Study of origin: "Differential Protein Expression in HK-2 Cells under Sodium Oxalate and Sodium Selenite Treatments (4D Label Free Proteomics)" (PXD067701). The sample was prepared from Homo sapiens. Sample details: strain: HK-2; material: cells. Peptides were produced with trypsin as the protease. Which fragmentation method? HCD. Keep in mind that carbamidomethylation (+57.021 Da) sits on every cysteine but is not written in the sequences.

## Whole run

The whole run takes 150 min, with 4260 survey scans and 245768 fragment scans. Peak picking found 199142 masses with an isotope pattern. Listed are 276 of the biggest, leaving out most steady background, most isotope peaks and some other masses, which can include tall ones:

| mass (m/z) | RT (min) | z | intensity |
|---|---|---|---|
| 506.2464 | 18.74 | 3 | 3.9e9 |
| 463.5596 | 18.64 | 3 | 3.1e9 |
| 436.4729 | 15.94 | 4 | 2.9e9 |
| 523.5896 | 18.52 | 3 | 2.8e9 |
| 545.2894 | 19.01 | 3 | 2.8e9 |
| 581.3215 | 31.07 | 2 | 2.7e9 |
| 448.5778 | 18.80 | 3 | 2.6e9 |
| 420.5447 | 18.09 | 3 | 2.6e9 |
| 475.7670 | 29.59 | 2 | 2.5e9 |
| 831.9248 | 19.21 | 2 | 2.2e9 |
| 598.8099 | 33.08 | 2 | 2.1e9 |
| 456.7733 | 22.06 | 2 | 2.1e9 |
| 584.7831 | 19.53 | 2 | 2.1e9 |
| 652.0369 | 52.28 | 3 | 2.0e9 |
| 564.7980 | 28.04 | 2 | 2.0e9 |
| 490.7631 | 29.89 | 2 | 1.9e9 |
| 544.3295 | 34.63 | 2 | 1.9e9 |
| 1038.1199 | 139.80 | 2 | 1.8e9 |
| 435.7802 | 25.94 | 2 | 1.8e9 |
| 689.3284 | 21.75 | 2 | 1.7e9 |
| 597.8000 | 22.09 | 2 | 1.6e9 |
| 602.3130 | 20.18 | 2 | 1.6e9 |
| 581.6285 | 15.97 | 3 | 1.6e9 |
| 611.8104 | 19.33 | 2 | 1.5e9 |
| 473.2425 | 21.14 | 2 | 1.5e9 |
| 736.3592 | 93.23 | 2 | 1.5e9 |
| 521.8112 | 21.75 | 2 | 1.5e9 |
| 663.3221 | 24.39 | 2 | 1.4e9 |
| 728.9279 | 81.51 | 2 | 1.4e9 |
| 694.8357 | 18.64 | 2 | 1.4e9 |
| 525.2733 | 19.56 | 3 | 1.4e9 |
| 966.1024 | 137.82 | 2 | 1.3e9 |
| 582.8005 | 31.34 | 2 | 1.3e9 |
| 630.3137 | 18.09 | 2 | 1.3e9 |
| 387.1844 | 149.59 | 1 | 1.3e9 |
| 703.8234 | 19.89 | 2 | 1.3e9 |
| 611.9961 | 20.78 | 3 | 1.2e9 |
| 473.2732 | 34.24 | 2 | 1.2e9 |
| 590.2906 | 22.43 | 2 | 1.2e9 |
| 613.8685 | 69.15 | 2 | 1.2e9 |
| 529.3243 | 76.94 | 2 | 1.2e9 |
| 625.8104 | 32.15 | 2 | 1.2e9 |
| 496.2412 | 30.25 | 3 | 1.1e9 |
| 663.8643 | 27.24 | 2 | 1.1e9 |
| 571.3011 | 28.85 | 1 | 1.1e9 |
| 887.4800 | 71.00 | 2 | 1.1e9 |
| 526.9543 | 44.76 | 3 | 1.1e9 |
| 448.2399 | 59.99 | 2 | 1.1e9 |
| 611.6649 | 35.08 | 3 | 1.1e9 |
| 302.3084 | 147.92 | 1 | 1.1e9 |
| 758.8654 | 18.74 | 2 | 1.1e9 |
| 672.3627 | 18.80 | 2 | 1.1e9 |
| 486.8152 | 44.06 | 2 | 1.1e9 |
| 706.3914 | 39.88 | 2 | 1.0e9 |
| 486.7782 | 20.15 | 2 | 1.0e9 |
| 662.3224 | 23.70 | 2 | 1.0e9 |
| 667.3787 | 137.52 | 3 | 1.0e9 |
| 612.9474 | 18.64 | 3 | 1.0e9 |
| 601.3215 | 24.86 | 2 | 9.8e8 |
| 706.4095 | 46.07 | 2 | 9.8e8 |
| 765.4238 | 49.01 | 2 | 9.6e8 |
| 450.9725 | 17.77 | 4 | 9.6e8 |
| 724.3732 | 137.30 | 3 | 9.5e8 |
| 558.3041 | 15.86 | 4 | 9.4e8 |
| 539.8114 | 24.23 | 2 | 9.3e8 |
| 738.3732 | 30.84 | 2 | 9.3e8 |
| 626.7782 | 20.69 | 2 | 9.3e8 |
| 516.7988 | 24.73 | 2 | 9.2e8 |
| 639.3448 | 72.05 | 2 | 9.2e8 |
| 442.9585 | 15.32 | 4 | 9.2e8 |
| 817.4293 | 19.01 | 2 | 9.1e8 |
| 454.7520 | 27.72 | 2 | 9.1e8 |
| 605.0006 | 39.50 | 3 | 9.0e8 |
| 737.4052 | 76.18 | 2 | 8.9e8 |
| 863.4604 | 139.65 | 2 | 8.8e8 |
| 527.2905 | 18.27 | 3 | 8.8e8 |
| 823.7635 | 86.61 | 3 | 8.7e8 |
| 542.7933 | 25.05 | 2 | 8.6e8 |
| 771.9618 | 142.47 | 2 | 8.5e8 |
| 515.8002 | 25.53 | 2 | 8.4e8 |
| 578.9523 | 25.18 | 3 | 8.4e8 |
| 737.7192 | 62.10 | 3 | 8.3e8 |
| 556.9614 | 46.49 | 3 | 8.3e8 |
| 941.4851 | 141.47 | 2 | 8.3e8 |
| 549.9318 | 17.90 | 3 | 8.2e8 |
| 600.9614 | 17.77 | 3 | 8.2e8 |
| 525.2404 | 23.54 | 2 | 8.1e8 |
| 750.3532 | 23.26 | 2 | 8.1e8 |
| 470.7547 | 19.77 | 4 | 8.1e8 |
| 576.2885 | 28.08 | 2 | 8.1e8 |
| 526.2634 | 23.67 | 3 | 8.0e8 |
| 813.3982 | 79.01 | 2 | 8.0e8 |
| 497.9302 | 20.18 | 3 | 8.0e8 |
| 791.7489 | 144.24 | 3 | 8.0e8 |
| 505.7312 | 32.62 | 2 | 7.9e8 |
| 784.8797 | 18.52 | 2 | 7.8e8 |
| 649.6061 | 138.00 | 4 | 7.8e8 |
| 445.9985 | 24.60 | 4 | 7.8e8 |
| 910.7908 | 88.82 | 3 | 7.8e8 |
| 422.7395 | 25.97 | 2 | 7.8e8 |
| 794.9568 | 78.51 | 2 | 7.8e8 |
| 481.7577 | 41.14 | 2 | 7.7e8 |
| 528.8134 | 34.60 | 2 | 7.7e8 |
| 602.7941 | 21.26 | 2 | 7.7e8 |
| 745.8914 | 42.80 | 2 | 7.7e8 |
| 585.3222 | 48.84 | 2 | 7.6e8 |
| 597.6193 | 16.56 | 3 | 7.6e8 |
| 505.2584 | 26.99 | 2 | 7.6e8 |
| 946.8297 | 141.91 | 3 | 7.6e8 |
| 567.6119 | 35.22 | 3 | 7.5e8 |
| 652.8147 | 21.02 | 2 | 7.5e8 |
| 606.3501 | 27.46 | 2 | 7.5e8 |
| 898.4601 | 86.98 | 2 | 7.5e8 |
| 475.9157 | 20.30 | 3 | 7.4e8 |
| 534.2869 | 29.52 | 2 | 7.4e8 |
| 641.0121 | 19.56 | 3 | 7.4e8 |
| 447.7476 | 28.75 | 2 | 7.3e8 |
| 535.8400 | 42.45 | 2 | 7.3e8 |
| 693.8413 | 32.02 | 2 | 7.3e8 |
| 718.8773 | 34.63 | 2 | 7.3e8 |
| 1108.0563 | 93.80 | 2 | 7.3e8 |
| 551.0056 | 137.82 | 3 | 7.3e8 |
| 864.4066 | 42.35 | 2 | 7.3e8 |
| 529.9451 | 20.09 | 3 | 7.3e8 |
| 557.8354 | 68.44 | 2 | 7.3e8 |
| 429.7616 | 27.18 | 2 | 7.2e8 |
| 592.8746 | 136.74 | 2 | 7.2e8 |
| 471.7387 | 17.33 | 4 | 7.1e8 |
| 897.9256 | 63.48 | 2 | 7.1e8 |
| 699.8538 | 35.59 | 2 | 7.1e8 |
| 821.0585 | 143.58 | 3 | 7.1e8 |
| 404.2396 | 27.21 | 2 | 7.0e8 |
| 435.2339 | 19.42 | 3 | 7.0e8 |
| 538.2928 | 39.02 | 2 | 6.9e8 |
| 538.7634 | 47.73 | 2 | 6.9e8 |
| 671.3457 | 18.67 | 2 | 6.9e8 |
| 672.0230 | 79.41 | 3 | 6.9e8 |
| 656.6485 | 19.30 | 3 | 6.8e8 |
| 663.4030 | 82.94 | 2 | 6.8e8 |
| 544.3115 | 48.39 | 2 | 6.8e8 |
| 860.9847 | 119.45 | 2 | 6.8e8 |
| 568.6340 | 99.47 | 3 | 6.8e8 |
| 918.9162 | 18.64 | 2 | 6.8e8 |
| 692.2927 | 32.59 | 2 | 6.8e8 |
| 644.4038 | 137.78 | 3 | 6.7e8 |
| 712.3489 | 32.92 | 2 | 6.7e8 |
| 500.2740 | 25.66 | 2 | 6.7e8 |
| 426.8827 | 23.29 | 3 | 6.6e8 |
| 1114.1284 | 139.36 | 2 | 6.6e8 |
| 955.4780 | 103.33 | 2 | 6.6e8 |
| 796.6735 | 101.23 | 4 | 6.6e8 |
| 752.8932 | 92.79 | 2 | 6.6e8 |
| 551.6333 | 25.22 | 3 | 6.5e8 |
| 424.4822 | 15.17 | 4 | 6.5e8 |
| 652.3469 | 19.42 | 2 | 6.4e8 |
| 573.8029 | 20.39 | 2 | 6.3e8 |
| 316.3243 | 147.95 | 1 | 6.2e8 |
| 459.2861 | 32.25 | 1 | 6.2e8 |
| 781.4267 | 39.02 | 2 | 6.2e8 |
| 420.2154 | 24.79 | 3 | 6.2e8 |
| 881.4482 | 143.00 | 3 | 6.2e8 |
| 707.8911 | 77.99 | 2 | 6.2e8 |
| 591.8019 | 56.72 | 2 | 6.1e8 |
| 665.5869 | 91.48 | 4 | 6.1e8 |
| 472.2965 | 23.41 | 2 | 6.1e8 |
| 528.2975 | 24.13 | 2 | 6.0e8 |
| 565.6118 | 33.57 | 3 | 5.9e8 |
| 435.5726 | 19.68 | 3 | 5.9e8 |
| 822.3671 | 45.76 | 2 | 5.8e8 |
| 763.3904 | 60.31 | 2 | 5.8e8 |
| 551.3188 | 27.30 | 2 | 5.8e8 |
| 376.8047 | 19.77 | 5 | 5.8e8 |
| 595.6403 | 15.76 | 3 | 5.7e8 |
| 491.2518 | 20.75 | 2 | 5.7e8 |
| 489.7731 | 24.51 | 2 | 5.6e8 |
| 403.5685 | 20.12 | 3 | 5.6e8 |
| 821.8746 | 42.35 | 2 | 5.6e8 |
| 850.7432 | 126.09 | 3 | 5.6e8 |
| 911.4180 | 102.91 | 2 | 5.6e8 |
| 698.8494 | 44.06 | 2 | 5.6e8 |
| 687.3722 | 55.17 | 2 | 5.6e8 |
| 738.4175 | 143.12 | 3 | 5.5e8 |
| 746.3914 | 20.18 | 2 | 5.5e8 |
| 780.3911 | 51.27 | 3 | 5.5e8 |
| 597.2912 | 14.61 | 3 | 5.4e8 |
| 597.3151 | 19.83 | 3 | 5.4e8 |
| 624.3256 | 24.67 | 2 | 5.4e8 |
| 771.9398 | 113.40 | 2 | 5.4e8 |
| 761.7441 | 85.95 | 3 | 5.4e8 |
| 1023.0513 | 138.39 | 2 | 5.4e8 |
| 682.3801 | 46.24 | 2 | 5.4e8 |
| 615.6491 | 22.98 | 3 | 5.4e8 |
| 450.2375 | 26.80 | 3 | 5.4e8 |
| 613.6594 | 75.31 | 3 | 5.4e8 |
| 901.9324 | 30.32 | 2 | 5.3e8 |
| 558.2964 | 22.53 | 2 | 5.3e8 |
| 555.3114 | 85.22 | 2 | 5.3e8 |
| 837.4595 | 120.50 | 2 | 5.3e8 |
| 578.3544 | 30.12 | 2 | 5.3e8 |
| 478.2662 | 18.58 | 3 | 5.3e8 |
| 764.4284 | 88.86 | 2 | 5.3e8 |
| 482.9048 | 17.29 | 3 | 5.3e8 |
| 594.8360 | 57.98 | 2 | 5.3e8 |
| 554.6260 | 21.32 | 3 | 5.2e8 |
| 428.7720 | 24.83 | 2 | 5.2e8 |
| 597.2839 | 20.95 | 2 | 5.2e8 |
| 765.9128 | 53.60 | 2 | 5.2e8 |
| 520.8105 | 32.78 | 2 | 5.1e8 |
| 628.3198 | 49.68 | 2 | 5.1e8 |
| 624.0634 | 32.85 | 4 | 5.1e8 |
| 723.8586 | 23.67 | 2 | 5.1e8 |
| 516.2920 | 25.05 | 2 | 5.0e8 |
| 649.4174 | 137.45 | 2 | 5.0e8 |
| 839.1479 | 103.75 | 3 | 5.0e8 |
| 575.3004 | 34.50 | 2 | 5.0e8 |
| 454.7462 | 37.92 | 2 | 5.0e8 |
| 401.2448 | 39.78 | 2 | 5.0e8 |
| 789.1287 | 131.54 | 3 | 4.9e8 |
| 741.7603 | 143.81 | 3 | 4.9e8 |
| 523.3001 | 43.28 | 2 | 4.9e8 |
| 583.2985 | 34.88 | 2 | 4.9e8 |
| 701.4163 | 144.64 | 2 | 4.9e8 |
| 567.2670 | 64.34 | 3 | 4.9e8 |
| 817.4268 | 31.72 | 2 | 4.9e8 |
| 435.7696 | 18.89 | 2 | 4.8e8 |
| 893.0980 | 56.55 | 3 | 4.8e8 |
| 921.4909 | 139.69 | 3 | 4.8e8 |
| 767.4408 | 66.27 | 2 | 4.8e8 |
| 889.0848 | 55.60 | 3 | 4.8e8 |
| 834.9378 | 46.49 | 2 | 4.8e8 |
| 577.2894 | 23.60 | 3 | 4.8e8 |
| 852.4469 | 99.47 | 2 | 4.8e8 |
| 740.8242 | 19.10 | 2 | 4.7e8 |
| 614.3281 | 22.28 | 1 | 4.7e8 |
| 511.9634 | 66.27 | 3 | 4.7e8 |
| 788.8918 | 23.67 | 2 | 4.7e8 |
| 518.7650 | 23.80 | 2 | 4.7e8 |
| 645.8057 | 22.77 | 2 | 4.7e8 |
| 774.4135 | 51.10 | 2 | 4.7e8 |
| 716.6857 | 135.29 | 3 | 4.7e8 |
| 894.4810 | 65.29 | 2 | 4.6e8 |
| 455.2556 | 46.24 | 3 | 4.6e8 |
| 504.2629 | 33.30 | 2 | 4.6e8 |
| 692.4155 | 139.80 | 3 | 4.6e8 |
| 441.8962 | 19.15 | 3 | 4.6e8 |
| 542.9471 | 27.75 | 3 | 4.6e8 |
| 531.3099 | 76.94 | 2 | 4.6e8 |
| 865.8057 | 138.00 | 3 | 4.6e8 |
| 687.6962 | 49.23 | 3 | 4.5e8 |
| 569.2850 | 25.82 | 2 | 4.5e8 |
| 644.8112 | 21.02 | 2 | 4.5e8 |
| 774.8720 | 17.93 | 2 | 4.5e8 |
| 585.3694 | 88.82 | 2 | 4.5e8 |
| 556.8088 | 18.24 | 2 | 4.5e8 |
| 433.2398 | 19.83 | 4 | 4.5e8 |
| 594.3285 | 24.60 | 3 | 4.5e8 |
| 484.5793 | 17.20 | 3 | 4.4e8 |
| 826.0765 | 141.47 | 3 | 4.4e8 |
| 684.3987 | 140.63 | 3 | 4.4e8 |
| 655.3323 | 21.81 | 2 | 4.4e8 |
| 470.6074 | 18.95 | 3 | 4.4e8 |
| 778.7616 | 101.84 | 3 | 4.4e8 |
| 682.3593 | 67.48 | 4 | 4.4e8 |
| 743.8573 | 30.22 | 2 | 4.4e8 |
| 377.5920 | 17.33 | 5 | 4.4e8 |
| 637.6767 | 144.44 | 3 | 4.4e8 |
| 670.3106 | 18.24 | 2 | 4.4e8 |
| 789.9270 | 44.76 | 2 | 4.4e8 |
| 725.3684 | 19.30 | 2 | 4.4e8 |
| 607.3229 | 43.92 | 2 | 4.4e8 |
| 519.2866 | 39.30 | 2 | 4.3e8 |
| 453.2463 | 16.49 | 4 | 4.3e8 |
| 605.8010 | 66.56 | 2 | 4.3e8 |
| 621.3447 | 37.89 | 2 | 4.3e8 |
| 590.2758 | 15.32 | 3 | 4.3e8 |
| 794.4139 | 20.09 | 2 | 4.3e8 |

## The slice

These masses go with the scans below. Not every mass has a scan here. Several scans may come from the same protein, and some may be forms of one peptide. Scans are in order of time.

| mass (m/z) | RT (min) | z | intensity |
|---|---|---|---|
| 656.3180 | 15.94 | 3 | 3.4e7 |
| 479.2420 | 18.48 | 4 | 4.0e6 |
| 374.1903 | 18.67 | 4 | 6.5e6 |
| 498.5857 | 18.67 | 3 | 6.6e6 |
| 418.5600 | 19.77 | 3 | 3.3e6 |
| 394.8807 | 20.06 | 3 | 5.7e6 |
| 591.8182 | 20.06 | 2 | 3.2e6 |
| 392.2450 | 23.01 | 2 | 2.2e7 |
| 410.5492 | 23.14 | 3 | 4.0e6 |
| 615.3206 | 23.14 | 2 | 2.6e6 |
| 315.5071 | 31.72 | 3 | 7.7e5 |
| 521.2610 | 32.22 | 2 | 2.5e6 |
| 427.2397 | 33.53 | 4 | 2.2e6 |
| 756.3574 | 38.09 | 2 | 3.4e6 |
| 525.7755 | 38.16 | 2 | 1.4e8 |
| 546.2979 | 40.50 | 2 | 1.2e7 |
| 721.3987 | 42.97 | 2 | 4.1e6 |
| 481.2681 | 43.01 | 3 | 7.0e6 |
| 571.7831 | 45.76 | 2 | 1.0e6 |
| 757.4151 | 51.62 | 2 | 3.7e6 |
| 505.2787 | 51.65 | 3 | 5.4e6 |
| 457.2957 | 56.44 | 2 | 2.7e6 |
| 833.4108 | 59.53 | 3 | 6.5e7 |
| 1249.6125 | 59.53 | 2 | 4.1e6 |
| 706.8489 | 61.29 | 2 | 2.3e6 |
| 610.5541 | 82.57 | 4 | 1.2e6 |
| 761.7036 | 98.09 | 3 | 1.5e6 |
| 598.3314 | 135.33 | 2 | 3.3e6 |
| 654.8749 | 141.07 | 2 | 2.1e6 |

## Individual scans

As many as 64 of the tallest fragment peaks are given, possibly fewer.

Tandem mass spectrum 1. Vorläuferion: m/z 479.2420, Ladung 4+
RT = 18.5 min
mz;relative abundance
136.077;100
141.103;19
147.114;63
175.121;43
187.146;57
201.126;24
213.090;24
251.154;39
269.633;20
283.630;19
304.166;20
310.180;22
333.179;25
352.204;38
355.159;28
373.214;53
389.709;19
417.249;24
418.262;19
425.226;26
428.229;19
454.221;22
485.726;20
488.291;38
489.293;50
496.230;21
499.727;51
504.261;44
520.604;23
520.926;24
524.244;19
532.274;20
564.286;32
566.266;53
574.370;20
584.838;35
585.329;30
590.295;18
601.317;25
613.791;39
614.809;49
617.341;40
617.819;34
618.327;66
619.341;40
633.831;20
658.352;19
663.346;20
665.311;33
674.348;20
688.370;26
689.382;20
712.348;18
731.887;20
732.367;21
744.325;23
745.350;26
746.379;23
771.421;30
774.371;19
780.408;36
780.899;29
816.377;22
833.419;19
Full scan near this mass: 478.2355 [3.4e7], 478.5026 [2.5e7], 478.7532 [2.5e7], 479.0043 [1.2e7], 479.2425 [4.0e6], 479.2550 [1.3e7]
Assignments:
- 147.114: y1 +K
- 310.180: y2 +Y
- 504.261: y4 +GH
- 617.341: y5 +L
- 499.727: b8 2+
- 613.791: b10 2+ +LD
- 136.077: imm. Y
Top candidate: HQHHLQGCLDALGHYK
Probability: 90%
Lower-ranked matches: none

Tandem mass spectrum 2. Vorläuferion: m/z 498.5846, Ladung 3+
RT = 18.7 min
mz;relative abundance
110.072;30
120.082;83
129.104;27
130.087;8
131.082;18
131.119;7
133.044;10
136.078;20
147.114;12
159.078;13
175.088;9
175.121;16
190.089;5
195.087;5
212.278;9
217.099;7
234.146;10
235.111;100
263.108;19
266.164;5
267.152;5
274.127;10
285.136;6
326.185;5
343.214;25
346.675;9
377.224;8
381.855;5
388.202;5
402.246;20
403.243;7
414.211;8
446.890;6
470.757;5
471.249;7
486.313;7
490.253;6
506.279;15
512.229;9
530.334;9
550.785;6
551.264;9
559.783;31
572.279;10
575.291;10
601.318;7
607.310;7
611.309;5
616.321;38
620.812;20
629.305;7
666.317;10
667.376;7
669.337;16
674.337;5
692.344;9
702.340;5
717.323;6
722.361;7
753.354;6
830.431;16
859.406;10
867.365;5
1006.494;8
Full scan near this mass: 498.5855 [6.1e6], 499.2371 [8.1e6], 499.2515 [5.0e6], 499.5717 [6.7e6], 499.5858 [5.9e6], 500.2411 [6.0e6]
Assignments:
- 147.114: y1 +K
- 234.146: y2 +S
- 530.334: y5 +KPA
- 559.783: y9 2+
- 616.321: y10 2+ +L
- 263.108: b2 +DF
- 129.104: y1-H2O
- 130.087: y1-NH3
- 470.757: y8-H2O 2+
- 471.249: y8-NH3 2+
- 551.264: y9-NH3 2+
- 607.310: y10-H2O 2+
- 235.111: a2
- 131.082: int AS-CO
- 159.078: int AS
- 266.164: int HK
- 110.072: imm. H
- 120.082: imm. F
- 133.044: imm. C(cam)
- 136.078: imm. Y
Top candidate: DFLCQYHKPASK
Probability: 99%
Lower-ranked matches: none

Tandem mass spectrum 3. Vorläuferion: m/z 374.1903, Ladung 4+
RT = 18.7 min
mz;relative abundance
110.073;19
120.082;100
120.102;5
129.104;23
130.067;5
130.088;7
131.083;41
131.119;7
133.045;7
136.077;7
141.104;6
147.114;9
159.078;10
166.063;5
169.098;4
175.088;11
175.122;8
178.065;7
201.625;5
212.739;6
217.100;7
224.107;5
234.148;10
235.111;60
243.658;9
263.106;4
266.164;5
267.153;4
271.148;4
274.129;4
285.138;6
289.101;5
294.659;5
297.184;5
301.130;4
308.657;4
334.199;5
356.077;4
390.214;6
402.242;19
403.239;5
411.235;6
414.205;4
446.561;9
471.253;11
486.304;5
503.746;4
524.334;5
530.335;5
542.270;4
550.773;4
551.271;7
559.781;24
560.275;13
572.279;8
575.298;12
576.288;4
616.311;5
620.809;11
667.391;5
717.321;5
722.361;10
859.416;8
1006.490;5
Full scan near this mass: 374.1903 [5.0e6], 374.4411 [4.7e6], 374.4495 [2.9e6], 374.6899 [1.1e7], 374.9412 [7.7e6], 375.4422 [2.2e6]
The same neutral mass as scan 2, at another charge and at about the same time. Recurring here: scan 2's b2, y1, y2, y5, y9 2+ and y10 2+.
Assignments:
- 147.114: y1 +K
- 234.148: y2 +S
- 402.242: y4 +PA
- 201.625: y4 2+
- 530.335: y5 +K
- 667.391: y6 +H
- 334.199: y6 2+
- 559.781: y9 2+ +CQY
- 616.311: y10 2+ +L
- 263.106: b2 +DF
- 129.104: y1-H2O
- 130.088: y1-NH3
- 471.253: y8-NH3 2+
- 550.773: y9-H2O 2+
- 551.271: y9-NH3 2+
- 235.111: a2
- 131.083: int AS-CO
- 141.104: int PA-CO
- 159.078: int AS
- 169.098: int PA
- 266.164: int HK
- 289.101: int CQ
- 110.073: imm. H
- 120.082: imm. F
- 133.045: imm. C(cam)
- 136.077: imm. Y
Top candidate: DFLCQYHKPASK
Probability: 99%
Lower-ranked matches: none

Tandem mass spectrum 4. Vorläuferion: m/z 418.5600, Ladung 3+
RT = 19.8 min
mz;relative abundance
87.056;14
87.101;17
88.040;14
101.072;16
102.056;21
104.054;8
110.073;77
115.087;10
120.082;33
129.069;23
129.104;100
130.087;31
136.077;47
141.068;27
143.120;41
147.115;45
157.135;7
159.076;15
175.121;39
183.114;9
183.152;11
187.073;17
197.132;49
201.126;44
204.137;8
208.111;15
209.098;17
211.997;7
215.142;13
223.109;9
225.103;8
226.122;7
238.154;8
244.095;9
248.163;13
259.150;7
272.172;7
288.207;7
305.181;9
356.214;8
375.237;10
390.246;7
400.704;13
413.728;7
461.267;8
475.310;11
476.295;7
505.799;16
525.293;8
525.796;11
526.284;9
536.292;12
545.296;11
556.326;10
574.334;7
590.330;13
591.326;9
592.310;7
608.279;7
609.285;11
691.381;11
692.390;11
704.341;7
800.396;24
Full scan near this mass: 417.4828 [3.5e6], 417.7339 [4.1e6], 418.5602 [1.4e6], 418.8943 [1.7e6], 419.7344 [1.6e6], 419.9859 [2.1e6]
Assignments:
- 147.115: y1 +K
- 248.163: y2 +T
- 356.214: y6 2+
- 413.728: y7 2+ +D
- 187.073: b2 +AD
- 129.104: y1-H2O
- 130.087: y1-NH3
- 525.293: y9-H2O 2+
- 159.076: a2
- 87.056: imm. N
- 88.040: imm. D
- 101.072: imm. Q
- 110.073: imm. H
Top candidate: ADQLDHLNVTK
Probability: 90%
Lower-ranked matches: none

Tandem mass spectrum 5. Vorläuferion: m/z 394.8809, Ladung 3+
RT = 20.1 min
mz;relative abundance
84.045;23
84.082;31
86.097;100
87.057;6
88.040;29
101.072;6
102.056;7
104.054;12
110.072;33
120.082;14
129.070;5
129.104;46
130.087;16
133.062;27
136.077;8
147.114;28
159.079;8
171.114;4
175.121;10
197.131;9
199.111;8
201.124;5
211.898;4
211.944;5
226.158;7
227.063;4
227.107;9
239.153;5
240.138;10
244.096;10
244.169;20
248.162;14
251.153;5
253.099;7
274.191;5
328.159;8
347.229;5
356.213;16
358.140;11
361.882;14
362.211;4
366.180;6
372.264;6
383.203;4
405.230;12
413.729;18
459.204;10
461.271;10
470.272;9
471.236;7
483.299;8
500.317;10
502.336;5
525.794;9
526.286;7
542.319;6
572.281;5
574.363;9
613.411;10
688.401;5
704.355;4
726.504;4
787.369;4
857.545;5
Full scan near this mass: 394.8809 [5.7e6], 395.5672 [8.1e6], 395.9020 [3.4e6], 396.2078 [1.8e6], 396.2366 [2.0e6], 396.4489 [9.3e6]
Relative to scan 4, this peptide measures about 71.04 Da lighter. Recurring here: scan 4's y1, y2, y6 2+ and y7 2+.
Assignments:
- 147.114: y1 +K
- 248.162: y2 +T
- 347.229: y3 +V
- 461.271: y4 +N
- 574.363: y5 +L
- 356.213: y6 2+ +H
- 413.729: y7 2+ +D
- 470.272: y8 2+ +L
- 244.096: b2 +DQ
- 129.104: y1-H2O
- 130.087: y1-NH3
- 525.794: y9-NH3 2+
- 227.063: b2-NH3
- 704.355: b6-H2O
- 88.040: a1
- 366.180: int LDH
- 84.045: imm. Q-NH3
- 84.082: imm. K-NH3
- 86.097: imm. L/I
- 87.057: imm. N
- 101.072: imm. Q
- 110.072: imm. H
Top candidate: DQLDHLNVTK
Probability: 99%
Lower-ranked matches: none

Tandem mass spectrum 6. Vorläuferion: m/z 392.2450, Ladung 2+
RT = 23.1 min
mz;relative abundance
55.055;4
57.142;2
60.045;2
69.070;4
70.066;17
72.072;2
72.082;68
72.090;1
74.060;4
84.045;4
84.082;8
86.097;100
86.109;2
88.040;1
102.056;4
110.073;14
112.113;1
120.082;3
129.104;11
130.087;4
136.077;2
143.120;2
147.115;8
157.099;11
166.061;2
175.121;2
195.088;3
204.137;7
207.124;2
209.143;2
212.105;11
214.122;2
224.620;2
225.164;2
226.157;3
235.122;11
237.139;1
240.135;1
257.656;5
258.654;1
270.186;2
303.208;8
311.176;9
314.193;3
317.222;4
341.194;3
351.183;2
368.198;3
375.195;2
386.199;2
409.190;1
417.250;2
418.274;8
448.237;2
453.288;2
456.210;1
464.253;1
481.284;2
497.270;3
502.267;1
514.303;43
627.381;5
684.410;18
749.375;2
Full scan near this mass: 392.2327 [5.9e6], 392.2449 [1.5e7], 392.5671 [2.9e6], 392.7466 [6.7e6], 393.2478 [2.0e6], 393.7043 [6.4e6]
Assignments:
- 147.115: y1 +K
- 204.137: y2 +G
- 303.208: y3 +V
- 417.250: y4 +N
- 514.303: y5 +P
- 257.656: y5 2+
- 627.381: y6 +L
- 314.193: y6 2+
- 684.410: y7 +G
- 157.099: b2 +VG
- 270.186: b3 +L
- 481.284: b5 +PN
- 130.087: y1-NH3
- 497.270: y5-NH3
- 464.253: b5-NH3
- 129.104: a2
- 453.288: a5
- 212.105: int PN
- 214.122: int NV
- 311.176: int PNV
- 368.198: int PNVG
- 70.066: imm. P
- 72.082: imm. V
- 84.082: imm. K-NH3
- 86.097: imm. L/I
Top candidate: VGLPNVGK
Probability: 99%
Lower-ranked matches: none

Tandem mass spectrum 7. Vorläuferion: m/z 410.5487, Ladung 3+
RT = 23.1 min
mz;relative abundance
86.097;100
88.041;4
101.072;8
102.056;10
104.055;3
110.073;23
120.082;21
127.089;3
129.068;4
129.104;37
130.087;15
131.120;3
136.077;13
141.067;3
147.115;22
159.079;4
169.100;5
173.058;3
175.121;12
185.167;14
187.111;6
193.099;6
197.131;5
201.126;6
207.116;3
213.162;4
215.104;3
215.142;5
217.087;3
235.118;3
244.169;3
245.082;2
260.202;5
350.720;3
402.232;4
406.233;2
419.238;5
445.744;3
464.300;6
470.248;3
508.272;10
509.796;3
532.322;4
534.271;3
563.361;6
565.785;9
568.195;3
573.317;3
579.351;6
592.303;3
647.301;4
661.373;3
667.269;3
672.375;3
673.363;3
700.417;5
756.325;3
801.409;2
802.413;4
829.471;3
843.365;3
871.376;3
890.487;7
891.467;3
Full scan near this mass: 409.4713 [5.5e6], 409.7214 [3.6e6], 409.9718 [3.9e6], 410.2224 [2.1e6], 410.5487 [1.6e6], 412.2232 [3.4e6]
Assignments:
- 147.115: y1 +K
- 260.202: y2 +L
- 464.300: y4 +GF
- 563.361: y5 +V
- 700.417: y6 +H
- 350.720: y6 2+
- 829.471: y7 +E
- 508.272: y9 2+ +GE
- 565.785: y10 2+ +D
- 215.104: b2 +VD
- 667.269: b6
- 129.104: y1-H2O
- 130.087: y1-NH3
- 406.233: y7-H2O 2+
- 187.111: a2
- 173.058: int DG
- 86.097: imm. L/I
- 88.041: imm. D
- 102.056: imm. E
- 110.073: imm. H
- 120.082: imm. F
Top candidate: VDGEEHVGFLK
Probability: 99%
Lower-ranked matches: none

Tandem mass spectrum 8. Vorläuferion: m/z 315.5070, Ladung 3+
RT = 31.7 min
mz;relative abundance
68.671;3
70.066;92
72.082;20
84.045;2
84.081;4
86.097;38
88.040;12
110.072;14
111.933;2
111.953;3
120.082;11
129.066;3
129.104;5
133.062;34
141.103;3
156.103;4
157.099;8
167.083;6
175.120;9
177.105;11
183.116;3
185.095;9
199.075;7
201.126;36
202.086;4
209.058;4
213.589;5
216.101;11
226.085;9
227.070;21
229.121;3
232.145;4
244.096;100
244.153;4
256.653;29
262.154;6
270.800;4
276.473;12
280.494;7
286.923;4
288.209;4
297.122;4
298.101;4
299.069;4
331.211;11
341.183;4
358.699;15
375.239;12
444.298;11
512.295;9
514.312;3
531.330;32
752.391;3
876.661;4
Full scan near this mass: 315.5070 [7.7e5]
Assignments:
- 175.120: y1 +R
- 262.154: y2 +S
- 375.239: y3 +L
- 512.295: y4 +H
- 256.653: y4 2+
- 358.699: y6 2+ +GF
- 229.121: b2 +DL
- 88.040: a1
- 201.126: a2
- 86.097: imm. L/I
- 110.072: imm. H
- 120.082: imm. F
Top candidate: DLGFHLSR
Probability: 98%
Lower-ranked matches: none

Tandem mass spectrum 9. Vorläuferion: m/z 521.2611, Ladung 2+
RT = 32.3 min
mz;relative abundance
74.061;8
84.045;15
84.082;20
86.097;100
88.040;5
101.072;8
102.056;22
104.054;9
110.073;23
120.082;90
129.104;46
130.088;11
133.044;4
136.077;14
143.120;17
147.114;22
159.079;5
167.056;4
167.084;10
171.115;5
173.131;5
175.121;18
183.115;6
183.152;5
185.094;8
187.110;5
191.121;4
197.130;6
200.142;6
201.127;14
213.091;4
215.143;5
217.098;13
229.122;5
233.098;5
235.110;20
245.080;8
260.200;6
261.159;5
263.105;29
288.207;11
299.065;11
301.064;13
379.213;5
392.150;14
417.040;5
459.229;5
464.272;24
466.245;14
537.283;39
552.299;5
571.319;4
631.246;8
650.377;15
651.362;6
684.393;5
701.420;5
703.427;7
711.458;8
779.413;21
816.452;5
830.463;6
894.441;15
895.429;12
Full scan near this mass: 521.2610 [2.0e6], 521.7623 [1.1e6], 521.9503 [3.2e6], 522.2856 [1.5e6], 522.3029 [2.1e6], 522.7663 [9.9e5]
Assignments:
- 175.121: y1 +R
- 379.213: y3 +GF
- 466.245: y4 +S
- 537.283: y5 +A
- 779.413: y7 +EI
- 894.441: y8 +D
- 263.105: b2 +FD
- 392.150: b3 +E
- 235.110: a2
- 159.079: int AS
- 245.080: int DE
- 84.045: imm. E-H2O
- 86.097: imm. L/I
- 88.040: imm. D
- 102.056: imm. E
- 120.082: imm. F
Top candidate: FDEIASGFR
Probability: 99%
Lower-ranked matches: none

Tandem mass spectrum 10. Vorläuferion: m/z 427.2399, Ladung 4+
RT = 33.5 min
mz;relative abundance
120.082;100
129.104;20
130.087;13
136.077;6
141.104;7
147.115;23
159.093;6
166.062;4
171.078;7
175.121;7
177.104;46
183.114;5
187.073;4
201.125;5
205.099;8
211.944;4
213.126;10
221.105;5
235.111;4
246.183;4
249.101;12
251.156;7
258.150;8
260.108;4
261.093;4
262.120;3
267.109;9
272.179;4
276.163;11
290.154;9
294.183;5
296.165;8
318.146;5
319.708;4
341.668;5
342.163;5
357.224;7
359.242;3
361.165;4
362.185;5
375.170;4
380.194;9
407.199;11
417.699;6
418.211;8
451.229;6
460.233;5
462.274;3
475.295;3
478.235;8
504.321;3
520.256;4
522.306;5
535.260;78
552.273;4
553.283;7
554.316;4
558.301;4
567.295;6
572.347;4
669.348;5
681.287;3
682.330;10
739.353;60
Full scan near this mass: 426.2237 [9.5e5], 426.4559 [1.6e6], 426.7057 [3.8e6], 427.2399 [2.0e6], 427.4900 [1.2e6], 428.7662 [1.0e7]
Assignments:
- 147.115: y1 +K
- 246.183: y2 +V
- 475.295: y4 +TQ
- 572.347: y5 +P
- 462.274: y8 2+ +HLT
- 267.109: b2 +EH
- 380.194: b3 +L
- 451.229: b4 +A
- 460.233: b8 2+
- 567.295: b10 2+ +LT
- 129.104: y1-H2O
- 130.087: y1-NH3
- 249.101: b2-H2O
- 362.185: b3-H2O
- 520.256: b5-H2O
- 558.301: b10-H2O 2+
Top candidate: EHLASMIHLTPTQVK at M+1
Probability: 99%
Lower-ranked matches: none

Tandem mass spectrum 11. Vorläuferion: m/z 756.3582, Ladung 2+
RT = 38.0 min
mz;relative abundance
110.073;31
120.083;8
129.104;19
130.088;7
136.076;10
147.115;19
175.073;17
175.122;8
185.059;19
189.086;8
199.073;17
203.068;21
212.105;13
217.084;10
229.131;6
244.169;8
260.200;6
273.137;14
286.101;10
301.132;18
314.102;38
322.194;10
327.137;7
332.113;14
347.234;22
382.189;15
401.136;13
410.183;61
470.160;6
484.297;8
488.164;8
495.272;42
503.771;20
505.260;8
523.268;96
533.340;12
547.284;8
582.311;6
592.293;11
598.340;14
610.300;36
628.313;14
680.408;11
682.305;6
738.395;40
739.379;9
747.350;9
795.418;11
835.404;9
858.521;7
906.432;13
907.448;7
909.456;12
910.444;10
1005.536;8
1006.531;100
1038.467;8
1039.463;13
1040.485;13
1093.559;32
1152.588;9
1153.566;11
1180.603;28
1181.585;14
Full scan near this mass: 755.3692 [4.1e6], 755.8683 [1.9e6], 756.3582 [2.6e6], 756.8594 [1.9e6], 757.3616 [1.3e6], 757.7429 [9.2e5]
Assignments:
- 147.115: y1 +K
- 260.200: y2 +L
- 347.234: y3 +S
- 533.340: y5 +SV
- 680.408: y6 +F
- 1006.531: y9 +PND
- 503.771: y9 2+
- 1093.559: y10 +S
- 547.284: y10 2+
- 1180.603: y11 +S
- 203.068: b2 +DS
- 332.113: b3 +E
- 129.104: y1-H2O
- 130.088: y1-NH3
- 185.059: b2-H2O
- 314.102: b3-H2O
- 401.136: b4-H2O
- 488.164: b5-H2O
- 175.073: a2
- 747.350: precursor-H2O 2+
- 120.083: imm. F
Top candidate: DSESSPNDFSVSLK
Probability: 99%
Lower-ranked matches: none

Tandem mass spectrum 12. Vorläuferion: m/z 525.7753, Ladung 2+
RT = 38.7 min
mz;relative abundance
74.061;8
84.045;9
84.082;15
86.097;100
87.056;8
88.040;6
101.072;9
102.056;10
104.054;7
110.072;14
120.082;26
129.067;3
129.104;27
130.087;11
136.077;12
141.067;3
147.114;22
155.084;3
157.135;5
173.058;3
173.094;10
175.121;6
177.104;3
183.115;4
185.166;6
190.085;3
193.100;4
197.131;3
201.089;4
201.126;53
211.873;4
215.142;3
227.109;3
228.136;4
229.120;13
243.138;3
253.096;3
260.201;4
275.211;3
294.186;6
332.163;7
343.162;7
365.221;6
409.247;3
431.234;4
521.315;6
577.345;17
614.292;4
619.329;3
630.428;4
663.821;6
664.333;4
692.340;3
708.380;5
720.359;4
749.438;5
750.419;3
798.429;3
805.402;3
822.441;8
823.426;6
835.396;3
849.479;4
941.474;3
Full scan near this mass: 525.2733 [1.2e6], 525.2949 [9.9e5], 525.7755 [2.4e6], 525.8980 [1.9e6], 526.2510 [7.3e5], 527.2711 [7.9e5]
Assignments:
- 147.114: y1 +K
- 409.247: y3 +YV
- 577.345: y5 +PA
- 708.380: y6 +M
- 229.120: b2 +DL
- 343.162: b3 +N
- 129.104: y1-H2O
- 130.087: y1-NH3
- 805.402: y7-NH3
- 88.040: a1
- 201.126: a2
- 228.136: int LN
- 332.163: int PAY
- 431.234: int PAYV
- 84.082: imm. K-NH3
- 86.097: imm. L/I
- 87.056: imm. N
- 104.054: imm. M
- 136.077: imm. Y
Top candidate: DLNMPAYVK
Probability: 98%
Lower-ranked matches: none

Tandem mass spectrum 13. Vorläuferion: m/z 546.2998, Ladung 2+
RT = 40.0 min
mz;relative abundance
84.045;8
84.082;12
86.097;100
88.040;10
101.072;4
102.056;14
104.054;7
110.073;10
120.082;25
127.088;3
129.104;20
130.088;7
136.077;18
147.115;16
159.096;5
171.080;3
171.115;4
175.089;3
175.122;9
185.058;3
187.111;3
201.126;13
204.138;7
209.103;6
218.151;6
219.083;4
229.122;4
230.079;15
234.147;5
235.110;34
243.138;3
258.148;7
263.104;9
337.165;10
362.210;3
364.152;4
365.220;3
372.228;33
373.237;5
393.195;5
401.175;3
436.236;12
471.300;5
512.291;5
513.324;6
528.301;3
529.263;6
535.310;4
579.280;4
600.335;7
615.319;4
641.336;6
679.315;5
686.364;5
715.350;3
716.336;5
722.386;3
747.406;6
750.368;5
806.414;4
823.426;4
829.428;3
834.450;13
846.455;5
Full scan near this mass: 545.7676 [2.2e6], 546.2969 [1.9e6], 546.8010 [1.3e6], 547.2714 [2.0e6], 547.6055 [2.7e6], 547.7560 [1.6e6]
Assignments:
- 147.115: y1 +K
- 204.138: y2 +G
- 372.228: y4 +PA
- 471.300: y5 +V
- 600.335: y6 +E
- 747.406: y7 +F
- 834.450: y8 +S
- 258.148: b3 +SGI
- 129.104: y1-H2O
- 130.088: y1-NH3
- 187.111: y2-NH3
- 364.152: int SFE
- 84.045: imm. E-H2O
- 84.082: imm. K-NH3
- 86.097: imm. L/I
- 102.056: imm. E
- 120.082: imm. F
Top candidate: SGISFEVPAGK
Probability: 99%
Lower-ranked matches: none

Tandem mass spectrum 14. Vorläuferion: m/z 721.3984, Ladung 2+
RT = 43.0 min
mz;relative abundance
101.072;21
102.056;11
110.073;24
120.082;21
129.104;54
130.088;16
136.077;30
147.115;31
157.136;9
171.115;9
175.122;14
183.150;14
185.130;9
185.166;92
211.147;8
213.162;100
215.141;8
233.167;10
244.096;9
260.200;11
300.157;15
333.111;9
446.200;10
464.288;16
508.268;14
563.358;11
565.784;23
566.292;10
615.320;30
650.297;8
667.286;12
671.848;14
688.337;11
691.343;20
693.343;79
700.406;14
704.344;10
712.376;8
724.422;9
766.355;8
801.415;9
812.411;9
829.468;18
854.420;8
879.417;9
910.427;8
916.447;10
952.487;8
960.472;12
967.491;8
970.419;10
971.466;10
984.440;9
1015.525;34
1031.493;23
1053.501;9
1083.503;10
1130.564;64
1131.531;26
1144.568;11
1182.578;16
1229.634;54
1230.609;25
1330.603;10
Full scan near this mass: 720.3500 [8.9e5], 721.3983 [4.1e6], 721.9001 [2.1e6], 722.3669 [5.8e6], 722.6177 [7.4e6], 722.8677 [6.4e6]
Compared with scan 7, this peptide measures about 212.16 Da heavier. The peaks in common include that scan's y1, y2, y4, y5, y6, y7, y9 2+ and y10 2+. Shifted by that mass: that scan's b6 to 879.417 (b8 here).
Assignments:
- 147.115: y1 +K
- 260.200: y2 +L
- 464.288: y4 +GF
- 563.358: y5 +V
- 700.406: y6 +H
- 829.468: y7 +E
- 1015.525: y9 +GE
- 508.268: y9 2+
- 1130.564: y10 +D
- 565.784: y10 2+
- 1229.634: y11 +V
- 615.320: y11 2+
- 671.848: y12 2+ +L
- 213.162: b2 +VL
- 879.417: b8
- 1182.578: b11 +VGF
- 129.104: y1-H2O
- 130.088: y1-NH3
- 960.472: b9-H2O
- 185.166: a2
- 712.376: precursor-H2O 2+
- 102.056: imm. E
- 110.073: imm. H
- 120.082: imm. F
Top candidate: VLVDGEEHVGFLK
Probability: 99%
Lower-ranked matches: none

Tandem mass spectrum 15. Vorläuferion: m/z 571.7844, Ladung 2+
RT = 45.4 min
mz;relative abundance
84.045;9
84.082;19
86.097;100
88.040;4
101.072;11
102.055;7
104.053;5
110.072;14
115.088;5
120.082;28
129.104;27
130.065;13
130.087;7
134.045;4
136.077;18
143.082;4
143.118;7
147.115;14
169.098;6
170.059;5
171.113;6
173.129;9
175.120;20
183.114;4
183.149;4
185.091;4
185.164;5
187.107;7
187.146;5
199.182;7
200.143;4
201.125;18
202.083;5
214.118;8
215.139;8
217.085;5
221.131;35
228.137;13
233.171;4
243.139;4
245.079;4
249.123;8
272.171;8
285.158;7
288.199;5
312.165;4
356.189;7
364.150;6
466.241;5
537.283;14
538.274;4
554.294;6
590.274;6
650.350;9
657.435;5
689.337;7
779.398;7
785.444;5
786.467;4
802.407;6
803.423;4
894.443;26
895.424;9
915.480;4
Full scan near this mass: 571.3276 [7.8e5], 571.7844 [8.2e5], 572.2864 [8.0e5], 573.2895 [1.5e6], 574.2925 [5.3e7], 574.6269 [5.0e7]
Compared with scan 9, this peptide measures about 101.05 Da heavier. Shared peaks include scan 9's y1, y4, y5, y7 and y8. Shifted by that mass: that scan's b2 to 364.150 (b3 here).
Assignments:
- 175.120: y1 +R
- 466.241: y4 +SGF
- 537.283: y5 +A
- 650.350: y6 +I
- 779.398: y7 +E
- 894.443: y8 +D
- 249.123: b2 +TF
- 364.150: b3 +D
- 221.131: a2
- 84.045: imm. E-H2O
- 86.097: imm. L/I
- 88.040: imm. D
- 102.055: imm. E
- 120.082: imm. F
Top candidate: TFDEIASGFR
Probability: 99%
Lower-ranked matches: none

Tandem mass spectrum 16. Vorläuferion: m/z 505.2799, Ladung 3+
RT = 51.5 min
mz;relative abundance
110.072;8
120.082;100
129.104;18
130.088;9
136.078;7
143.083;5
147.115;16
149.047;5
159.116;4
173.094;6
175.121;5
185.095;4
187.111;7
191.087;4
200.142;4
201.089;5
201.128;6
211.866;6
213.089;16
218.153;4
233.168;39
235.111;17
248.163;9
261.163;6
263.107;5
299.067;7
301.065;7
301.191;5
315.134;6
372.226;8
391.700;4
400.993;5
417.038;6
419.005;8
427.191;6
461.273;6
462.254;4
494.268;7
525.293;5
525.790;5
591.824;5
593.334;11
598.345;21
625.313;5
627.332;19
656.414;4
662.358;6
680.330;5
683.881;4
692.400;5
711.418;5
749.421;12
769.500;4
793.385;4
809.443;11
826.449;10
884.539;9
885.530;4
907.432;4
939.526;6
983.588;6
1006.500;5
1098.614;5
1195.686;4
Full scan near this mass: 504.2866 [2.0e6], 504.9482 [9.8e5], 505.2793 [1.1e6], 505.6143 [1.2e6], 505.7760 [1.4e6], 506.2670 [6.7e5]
Against scan 5, the neutral mass is about 331.20 Da heavier. Shared peaks include that scan's y1, y2 and y4.
Assignments:
- 147.115: y1 +K
- 248.163: y2 +T
- 461.273: y4 +NV
- 711.418: y6 +HL
- 826.449: y7 +D
- 939.526: y8 +L
- 591.824: y10 2+ +DQ
- 627.332: y11 2+ +A
- 683.881: y12 2+ +I
- 261.163: b2 +FI
- 129.104: y1-H2O
- 130.088: y1-NH3
- 525.293: y9-H2O 2+
- 525.790: y9-NH3 2+
- 625.313: b11-NH3 2+
- 233.168: a2
- 315.134: int ADQ
- 110.072: imm. H
- 120.082: imm. F
Top candidate: FIADQLDHLNVTK
Probability: 99%
Lower-ranked matches: none

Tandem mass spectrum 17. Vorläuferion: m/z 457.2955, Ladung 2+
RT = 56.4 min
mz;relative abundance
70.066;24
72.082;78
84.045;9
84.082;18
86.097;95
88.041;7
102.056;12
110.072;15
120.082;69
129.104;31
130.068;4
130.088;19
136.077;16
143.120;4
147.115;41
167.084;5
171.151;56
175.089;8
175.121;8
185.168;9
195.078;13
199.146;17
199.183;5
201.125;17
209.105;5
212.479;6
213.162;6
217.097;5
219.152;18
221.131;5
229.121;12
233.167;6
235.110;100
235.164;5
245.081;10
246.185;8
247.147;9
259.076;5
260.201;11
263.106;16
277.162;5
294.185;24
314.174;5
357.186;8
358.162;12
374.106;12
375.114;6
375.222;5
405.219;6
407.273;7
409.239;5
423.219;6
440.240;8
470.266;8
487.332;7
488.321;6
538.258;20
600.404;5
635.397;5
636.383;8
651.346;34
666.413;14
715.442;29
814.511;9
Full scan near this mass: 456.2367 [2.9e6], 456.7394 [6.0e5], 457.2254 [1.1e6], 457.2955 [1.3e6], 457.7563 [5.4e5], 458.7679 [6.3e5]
Assignments:
- 147.115: y1 +K
- 246.185: y2 +V
- 487.332: y5 +AGL
- 600.404: y6 +I
- 715.442: y7 +D
- 814.511: y8 +V
- 199.146: b2 +VV
- 314.174: b3 +D
- 129.104: y1-H2O
- 130.088: y1-NH3
- 171.151: a2
- 72.082: imm. V
- 84.082: imm. K-NH3
- 86.097: imm. L/I
- 88.041: imm. D
Top candidate: VVDIAGLVK
Probability: 99%
Lower-ranked matches: none

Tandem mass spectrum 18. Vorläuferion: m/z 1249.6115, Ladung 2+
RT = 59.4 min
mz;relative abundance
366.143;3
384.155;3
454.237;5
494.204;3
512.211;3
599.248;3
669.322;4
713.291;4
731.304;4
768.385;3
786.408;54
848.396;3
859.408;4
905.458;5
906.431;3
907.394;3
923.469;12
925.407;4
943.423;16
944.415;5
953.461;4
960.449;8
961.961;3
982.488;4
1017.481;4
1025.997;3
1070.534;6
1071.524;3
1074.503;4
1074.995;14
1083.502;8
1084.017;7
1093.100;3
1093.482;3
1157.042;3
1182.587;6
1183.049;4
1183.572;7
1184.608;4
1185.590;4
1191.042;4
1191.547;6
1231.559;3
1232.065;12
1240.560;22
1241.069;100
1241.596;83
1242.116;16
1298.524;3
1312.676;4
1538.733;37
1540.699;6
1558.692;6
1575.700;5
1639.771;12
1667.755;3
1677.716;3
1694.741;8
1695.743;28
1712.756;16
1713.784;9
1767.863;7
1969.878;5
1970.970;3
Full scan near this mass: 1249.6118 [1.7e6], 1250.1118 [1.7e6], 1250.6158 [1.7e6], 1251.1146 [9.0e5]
Assignments:
- 786.408: y8
- 923.469: y9 +H
- 1070.534: y10 +F
- 1312.676: y12 +EL
- 1538.733: y14 +PE
- 1639.771: y15 +T
- 1767.863: y16 +K
- 1157.042: y22 2+
- 731.304: b8
- 960.449: b10 +KT
- 1575.700: b15
- 1712.756: b16 +H
- 961.961: b18 2+ +PL
- 1025.997: b20 2+ +GA
- 1083.502: b21 2+ +D
- 1191.042: b23 2+ +SQ
- 768.385: y8-H2O
- 905.458: y9-H2O
- 906.431: y9-NH3
- 1084.017: y20-H2O 2+
- 384.155: b5-NH3
- 512.211: b6-NH3
- 599.248: b7-NH3
- 713.291: b8-H2O
- 943.423: b10-NH3
- 1298.524: b13-NH3
- 1558.692: b15-NH3
- 1694.741: b16-H2O
- 1695.743: b16-NH3
- 848.396: b16-NH3 2+
- 953.461: b18-NH3 2+
- 1017.481: b20-NH3 2+
- 1074.503: b21-H2O 2+
- 1074.995: b21-NH3 2+
- 1240.560: precursor-H2O 2+
- 1241.069: precursor-NH3 2+
- 1191.547: b23 2+ M+1
Top candidate: QGGASQSDKTPEELFHPLGADSQV
Probability: 99%
Lower-ranked matches: none

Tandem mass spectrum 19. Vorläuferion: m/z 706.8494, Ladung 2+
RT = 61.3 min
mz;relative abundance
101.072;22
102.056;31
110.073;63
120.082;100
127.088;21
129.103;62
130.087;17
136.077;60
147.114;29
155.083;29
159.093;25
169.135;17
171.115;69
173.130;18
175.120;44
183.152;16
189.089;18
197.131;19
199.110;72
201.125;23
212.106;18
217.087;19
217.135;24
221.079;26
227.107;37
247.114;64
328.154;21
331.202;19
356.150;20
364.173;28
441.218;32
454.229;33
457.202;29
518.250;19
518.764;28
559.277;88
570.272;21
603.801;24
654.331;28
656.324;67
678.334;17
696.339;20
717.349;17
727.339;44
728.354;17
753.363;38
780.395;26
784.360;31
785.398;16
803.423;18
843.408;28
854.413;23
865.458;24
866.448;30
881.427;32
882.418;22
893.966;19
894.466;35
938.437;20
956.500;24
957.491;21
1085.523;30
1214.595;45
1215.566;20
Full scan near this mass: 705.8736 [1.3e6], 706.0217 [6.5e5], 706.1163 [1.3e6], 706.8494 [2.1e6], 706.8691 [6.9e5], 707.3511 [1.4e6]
Assignments:
- 221.079: y2 +DS
- 559.277: y6
- 696.339: y7 +H
- 843.408: y8 +F
- 956.500: y9 +L
- 1085.523: y10 +E
- 1214.595: y11 +E
- 656.324: y12 2+ +P
- 199.110: b2 +TP
- 328.154: b3 +E
- 457.202: b4 +E
- 717.349: b6 +LF
- 854.413: b7 +H
- 654.331: b12 2+
- 678.334: y7-H2O
- 171.115: a2
- 356.150: int PEE
- 753.363: int PEELFH
- 102.056: imm. E
- 110.073: imm. H
- 120.082: imm. F
Top candidate: TPEELFHPLGADS
Probability: 99%
Lower-ranked matches: none

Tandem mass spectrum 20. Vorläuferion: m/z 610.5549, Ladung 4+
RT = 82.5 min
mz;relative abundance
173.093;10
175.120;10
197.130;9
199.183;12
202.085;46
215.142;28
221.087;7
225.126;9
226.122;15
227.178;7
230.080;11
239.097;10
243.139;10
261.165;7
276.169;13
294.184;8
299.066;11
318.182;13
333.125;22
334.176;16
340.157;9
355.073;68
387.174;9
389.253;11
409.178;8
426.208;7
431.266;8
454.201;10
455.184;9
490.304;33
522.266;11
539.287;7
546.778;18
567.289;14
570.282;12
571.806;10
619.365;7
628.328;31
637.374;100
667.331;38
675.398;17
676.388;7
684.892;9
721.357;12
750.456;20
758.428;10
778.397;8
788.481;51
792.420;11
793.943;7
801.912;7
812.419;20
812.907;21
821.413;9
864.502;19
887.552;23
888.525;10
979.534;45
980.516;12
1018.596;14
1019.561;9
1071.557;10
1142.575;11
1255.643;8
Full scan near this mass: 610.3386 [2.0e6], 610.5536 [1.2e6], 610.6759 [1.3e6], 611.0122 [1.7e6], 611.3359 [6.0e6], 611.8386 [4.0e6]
Assignments:
- 175.120: y1 +R
- 276.169: y2 +T
- 570.282: y4 +YM
- 667.331: y5 +P
- 546.778: b9 2+
- 721.357: b11 2+ +YW
- 821.413: b13 2+ +LS
- 812.907: b13-NH3 2+
Top candidate: RLEIEAENHYWLSMPYMTR
Probability: 90%
Lower-ranked matches: none

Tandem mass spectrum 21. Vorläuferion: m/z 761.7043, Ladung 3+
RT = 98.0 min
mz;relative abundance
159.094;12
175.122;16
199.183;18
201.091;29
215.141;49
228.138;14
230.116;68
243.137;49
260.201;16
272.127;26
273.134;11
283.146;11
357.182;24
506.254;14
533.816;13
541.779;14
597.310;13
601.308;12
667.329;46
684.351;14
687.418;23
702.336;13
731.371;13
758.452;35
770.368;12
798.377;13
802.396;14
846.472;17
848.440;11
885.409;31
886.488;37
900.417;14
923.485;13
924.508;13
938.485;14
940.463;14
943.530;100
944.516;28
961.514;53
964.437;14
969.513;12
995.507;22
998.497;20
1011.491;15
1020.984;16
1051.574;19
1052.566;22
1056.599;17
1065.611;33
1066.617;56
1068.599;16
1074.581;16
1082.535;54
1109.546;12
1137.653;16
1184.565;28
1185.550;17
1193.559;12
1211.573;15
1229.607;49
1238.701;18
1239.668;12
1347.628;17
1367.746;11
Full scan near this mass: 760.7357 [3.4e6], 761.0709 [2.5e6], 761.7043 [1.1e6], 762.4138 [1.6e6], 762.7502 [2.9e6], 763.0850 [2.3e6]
Assignments:
- 175.122: y1 +R
- 667.329: y5
- 798.377: y6 +M
- 885.409: y7 +S
- 998.497: y8 +L
- 1184.565: y9 +W
- 1347.628: y10 +Y
- 964.437: y15 2+
- 1020.984: y16 2+ +I
- 243.137: b2 +LE
- 215.141: a2
- 159.094: imm. W
Top candidate: LEIEAENHYWLSMPYMTR
Probability: 99%
Lower-ranked matches: none

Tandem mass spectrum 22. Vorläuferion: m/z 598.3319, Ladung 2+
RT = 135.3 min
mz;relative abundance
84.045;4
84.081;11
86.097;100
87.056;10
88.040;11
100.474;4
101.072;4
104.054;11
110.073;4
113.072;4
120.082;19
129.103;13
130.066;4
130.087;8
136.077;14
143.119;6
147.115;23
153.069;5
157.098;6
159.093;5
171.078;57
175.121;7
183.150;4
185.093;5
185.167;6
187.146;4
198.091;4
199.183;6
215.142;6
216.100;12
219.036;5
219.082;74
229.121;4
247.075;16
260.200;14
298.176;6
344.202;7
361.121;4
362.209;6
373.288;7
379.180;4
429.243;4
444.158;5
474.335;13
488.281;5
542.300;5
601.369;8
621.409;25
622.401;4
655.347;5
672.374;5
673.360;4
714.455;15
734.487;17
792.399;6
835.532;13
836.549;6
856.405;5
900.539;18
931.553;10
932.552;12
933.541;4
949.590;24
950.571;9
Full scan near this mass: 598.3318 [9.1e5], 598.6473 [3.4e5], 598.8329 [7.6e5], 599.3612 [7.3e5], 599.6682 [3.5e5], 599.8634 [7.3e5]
Assignments:
- 147.115: y1 +K
- 260.200: y2 +L
- 373.288: y3 +L
- 474.335: y4 +T
- 621.409: y5 +F
- 734.487: y6 +L
- 835.532: y7 +T
- 949.590: y8 +N
- 247.075: b2 +DM
- 361.121: b3 +N
- 129.103: y1-H2O
- 130.087: y1-NH3
- 931.553: y8-H2O
- 932.552: y8-NH3
- 444.158: b4-H2O
- 88.040: a1
- 219.082: a2
- 187.146: int TL-CO
- 198.091: int NT-H2O
- 215.142: int TL
- 216.100: int NT
- 344.202: int TLF-H2O
- 362.209: int TLF
- 84.081: imm. K-NH3
- 86.097: imm. L/I
- 87.056: imm. N
- 104.054: imm. M
- 120.082: imm. F
Top candidate: DMNTLFTLLK
Probability: 99%
Lower-ranked matches: none

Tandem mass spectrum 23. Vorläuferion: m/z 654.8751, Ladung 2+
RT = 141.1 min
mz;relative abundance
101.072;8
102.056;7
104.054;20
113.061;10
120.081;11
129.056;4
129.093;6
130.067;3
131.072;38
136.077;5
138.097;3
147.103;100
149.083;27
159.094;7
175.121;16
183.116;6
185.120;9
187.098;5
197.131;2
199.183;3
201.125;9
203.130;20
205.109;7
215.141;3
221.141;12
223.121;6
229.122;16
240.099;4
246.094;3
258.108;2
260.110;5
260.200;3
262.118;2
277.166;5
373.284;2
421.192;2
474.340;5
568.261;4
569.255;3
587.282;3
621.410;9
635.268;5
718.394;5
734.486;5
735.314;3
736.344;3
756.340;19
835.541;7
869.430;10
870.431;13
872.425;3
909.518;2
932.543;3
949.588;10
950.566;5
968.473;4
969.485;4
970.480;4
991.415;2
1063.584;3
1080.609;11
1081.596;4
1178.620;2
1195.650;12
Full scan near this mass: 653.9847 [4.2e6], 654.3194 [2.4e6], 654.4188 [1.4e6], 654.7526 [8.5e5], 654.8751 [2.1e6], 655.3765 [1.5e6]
Relative to scan 22, this peptide measures about 113.09 Da heavier. Shared peaks include scan 22's y2, y3, y4, y5, y6, y7 and y8.
Assignments:
- 260.200: y2 +LK
- 373.284: y3 +L
- 474.340: y4 +T
- 621.410: y5 +F
- 734.486: y6 +L
- 835.541: y7 +T
- 949.588: y8 +N
- 1080.609: y9 +M
- 1195.650: y10 +D
- 229.122: b2 +ID
- 932.543: y8-NH3
- 1063.584: y9-NH3
- 1178.620: y10-NH3
- 201.125: a2
- 104.054: imm. M
- 120.081: imm. F
Top candidate: IDMNTLFTLLK
Probability: 99%
Lower-ranked matches: none

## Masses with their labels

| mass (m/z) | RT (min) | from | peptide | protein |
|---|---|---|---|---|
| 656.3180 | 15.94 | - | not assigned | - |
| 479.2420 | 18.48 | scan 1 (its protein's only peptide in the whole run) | HQHHLQGCLDALGHYK | GTPBP3 (rests on one peptide) |
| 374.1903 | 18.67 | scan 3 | DFLCQYHKPASK | OLA1 |
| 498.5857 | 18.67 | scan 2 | DFLCQYHKPASK | OLA1 |
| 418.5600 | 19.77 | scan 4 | ADQLDHLNVTK | MRPL57 |
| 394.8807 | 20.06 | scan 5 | DQLDHLNVTK | MRPL57 |
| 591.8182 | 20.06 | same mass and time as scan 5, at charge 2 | DQLDHLNVTK | MRPL57 |
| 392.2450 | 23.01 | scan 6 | VGLPNVGK | OLA1 (or a close relative) |
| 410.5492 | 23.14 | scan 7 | VDGEEHVGFLK | EMC7 |
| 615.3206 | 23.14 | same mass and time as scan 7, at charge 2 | VDGEEHVGFLK | EMC7 |
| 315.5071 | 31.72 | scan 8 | DLGFHLSR | ABCB7 |
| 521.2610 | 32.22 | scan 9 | FDEIASGFR | SLC2A1 |
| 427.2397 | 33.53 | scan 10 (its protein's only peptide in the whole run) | EHLASMIHLTPTQVK at M+1 | NKX2-4 (or a close relative) (rests on one peptide) |
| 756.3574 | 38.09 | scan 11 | DSESSPNDFSVSLK | NCK1 |
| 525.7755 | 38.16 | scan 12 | DLNMPAYVK | NCK1 |
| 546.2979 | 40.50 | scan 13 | SGISFEVPAGK | ABCB7 |
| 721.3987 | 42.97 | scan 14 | VLVDGEEHVGFLK | EMC7 |
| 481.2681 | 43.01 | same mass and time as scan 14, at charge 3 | VLVDGEEHVGFLK | EMC7 |
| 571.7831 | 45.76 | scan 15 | TFDEIASGFR | SLC2A1 |
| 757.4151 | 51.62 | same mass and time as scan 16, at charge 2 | FIADQLDHLNVTK | MRPL57 |
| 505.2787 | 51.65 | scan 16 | FIADQLDHLNVTK | MRPL57 |
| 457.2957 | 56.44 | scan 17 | VVDIAGLVK | OLA1 |
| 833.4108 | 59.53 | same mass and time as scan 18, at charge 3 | QGGASQSDKTPEELFHPLGADSQV | SLC2A1 |
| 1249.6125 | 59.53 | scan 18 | QGGASQSDKTPEELFHPLGADSQV | SLC2A1 |
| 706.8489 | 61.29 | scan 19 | TPEELFHPLGADS | SLC2A1 |
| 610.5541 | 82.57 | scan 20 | RLEIEAENHYWLSMPYMTR | MRPL57 |
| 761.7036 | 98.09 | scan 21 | LEIEAENHYWLSMPYMTR | MRPL57 |
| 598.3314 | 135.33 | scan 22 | DMNTLFTLLK | ABCB7 |
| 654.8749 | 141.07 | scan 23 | IDMNTLFTLLK | ABCB7 |

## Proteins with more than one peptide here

- Scans 2, 3, 6 and 17: 3 peptides of Obg-like ATPase 1 (OLA1, Q9NTK5). These scans cover residues 28-35, 72-83 and 90-98 of its 396 residues. 1 of the peptides could also come from a close relative.
- Scans 4, 5, 16, 20 and 21: 5 peptides of Large ribosomal subunit protein mL63 (MRPL57, Q9BQC6). These scans cover residues 38-56 and 87-99 of its 102 residues.
- Scans 7 and 14: 2 peptides of Endoplasmic reticulum membrane protein complex subunit 7 (EMC7, Q9NPA0). These scans cover residues 67-79 of its 242 residues.
- Scans 8, 13, 22 and 23: 4 peptides of Iron-sulfur clusters transporter ABCB7, mitochondrial (ABCB7, O75027). These scans cover residues 237-244, 439-449 and 489-499 of its 752 residues.
- Scans 9, 15, 18 and 19: 4 peptides of Solute carrier family 2, facilitated glucose transporter member 1 (SLC2A1, P11166). These scans cover residues 459-492 of its 492 residues.
- Scans 11 and 12: 2 peptides of SH2/SH3 adapter protein NCK1 (NCK1, P16333). These scans cover residues 106-114 and 309-322 of its 377 residues.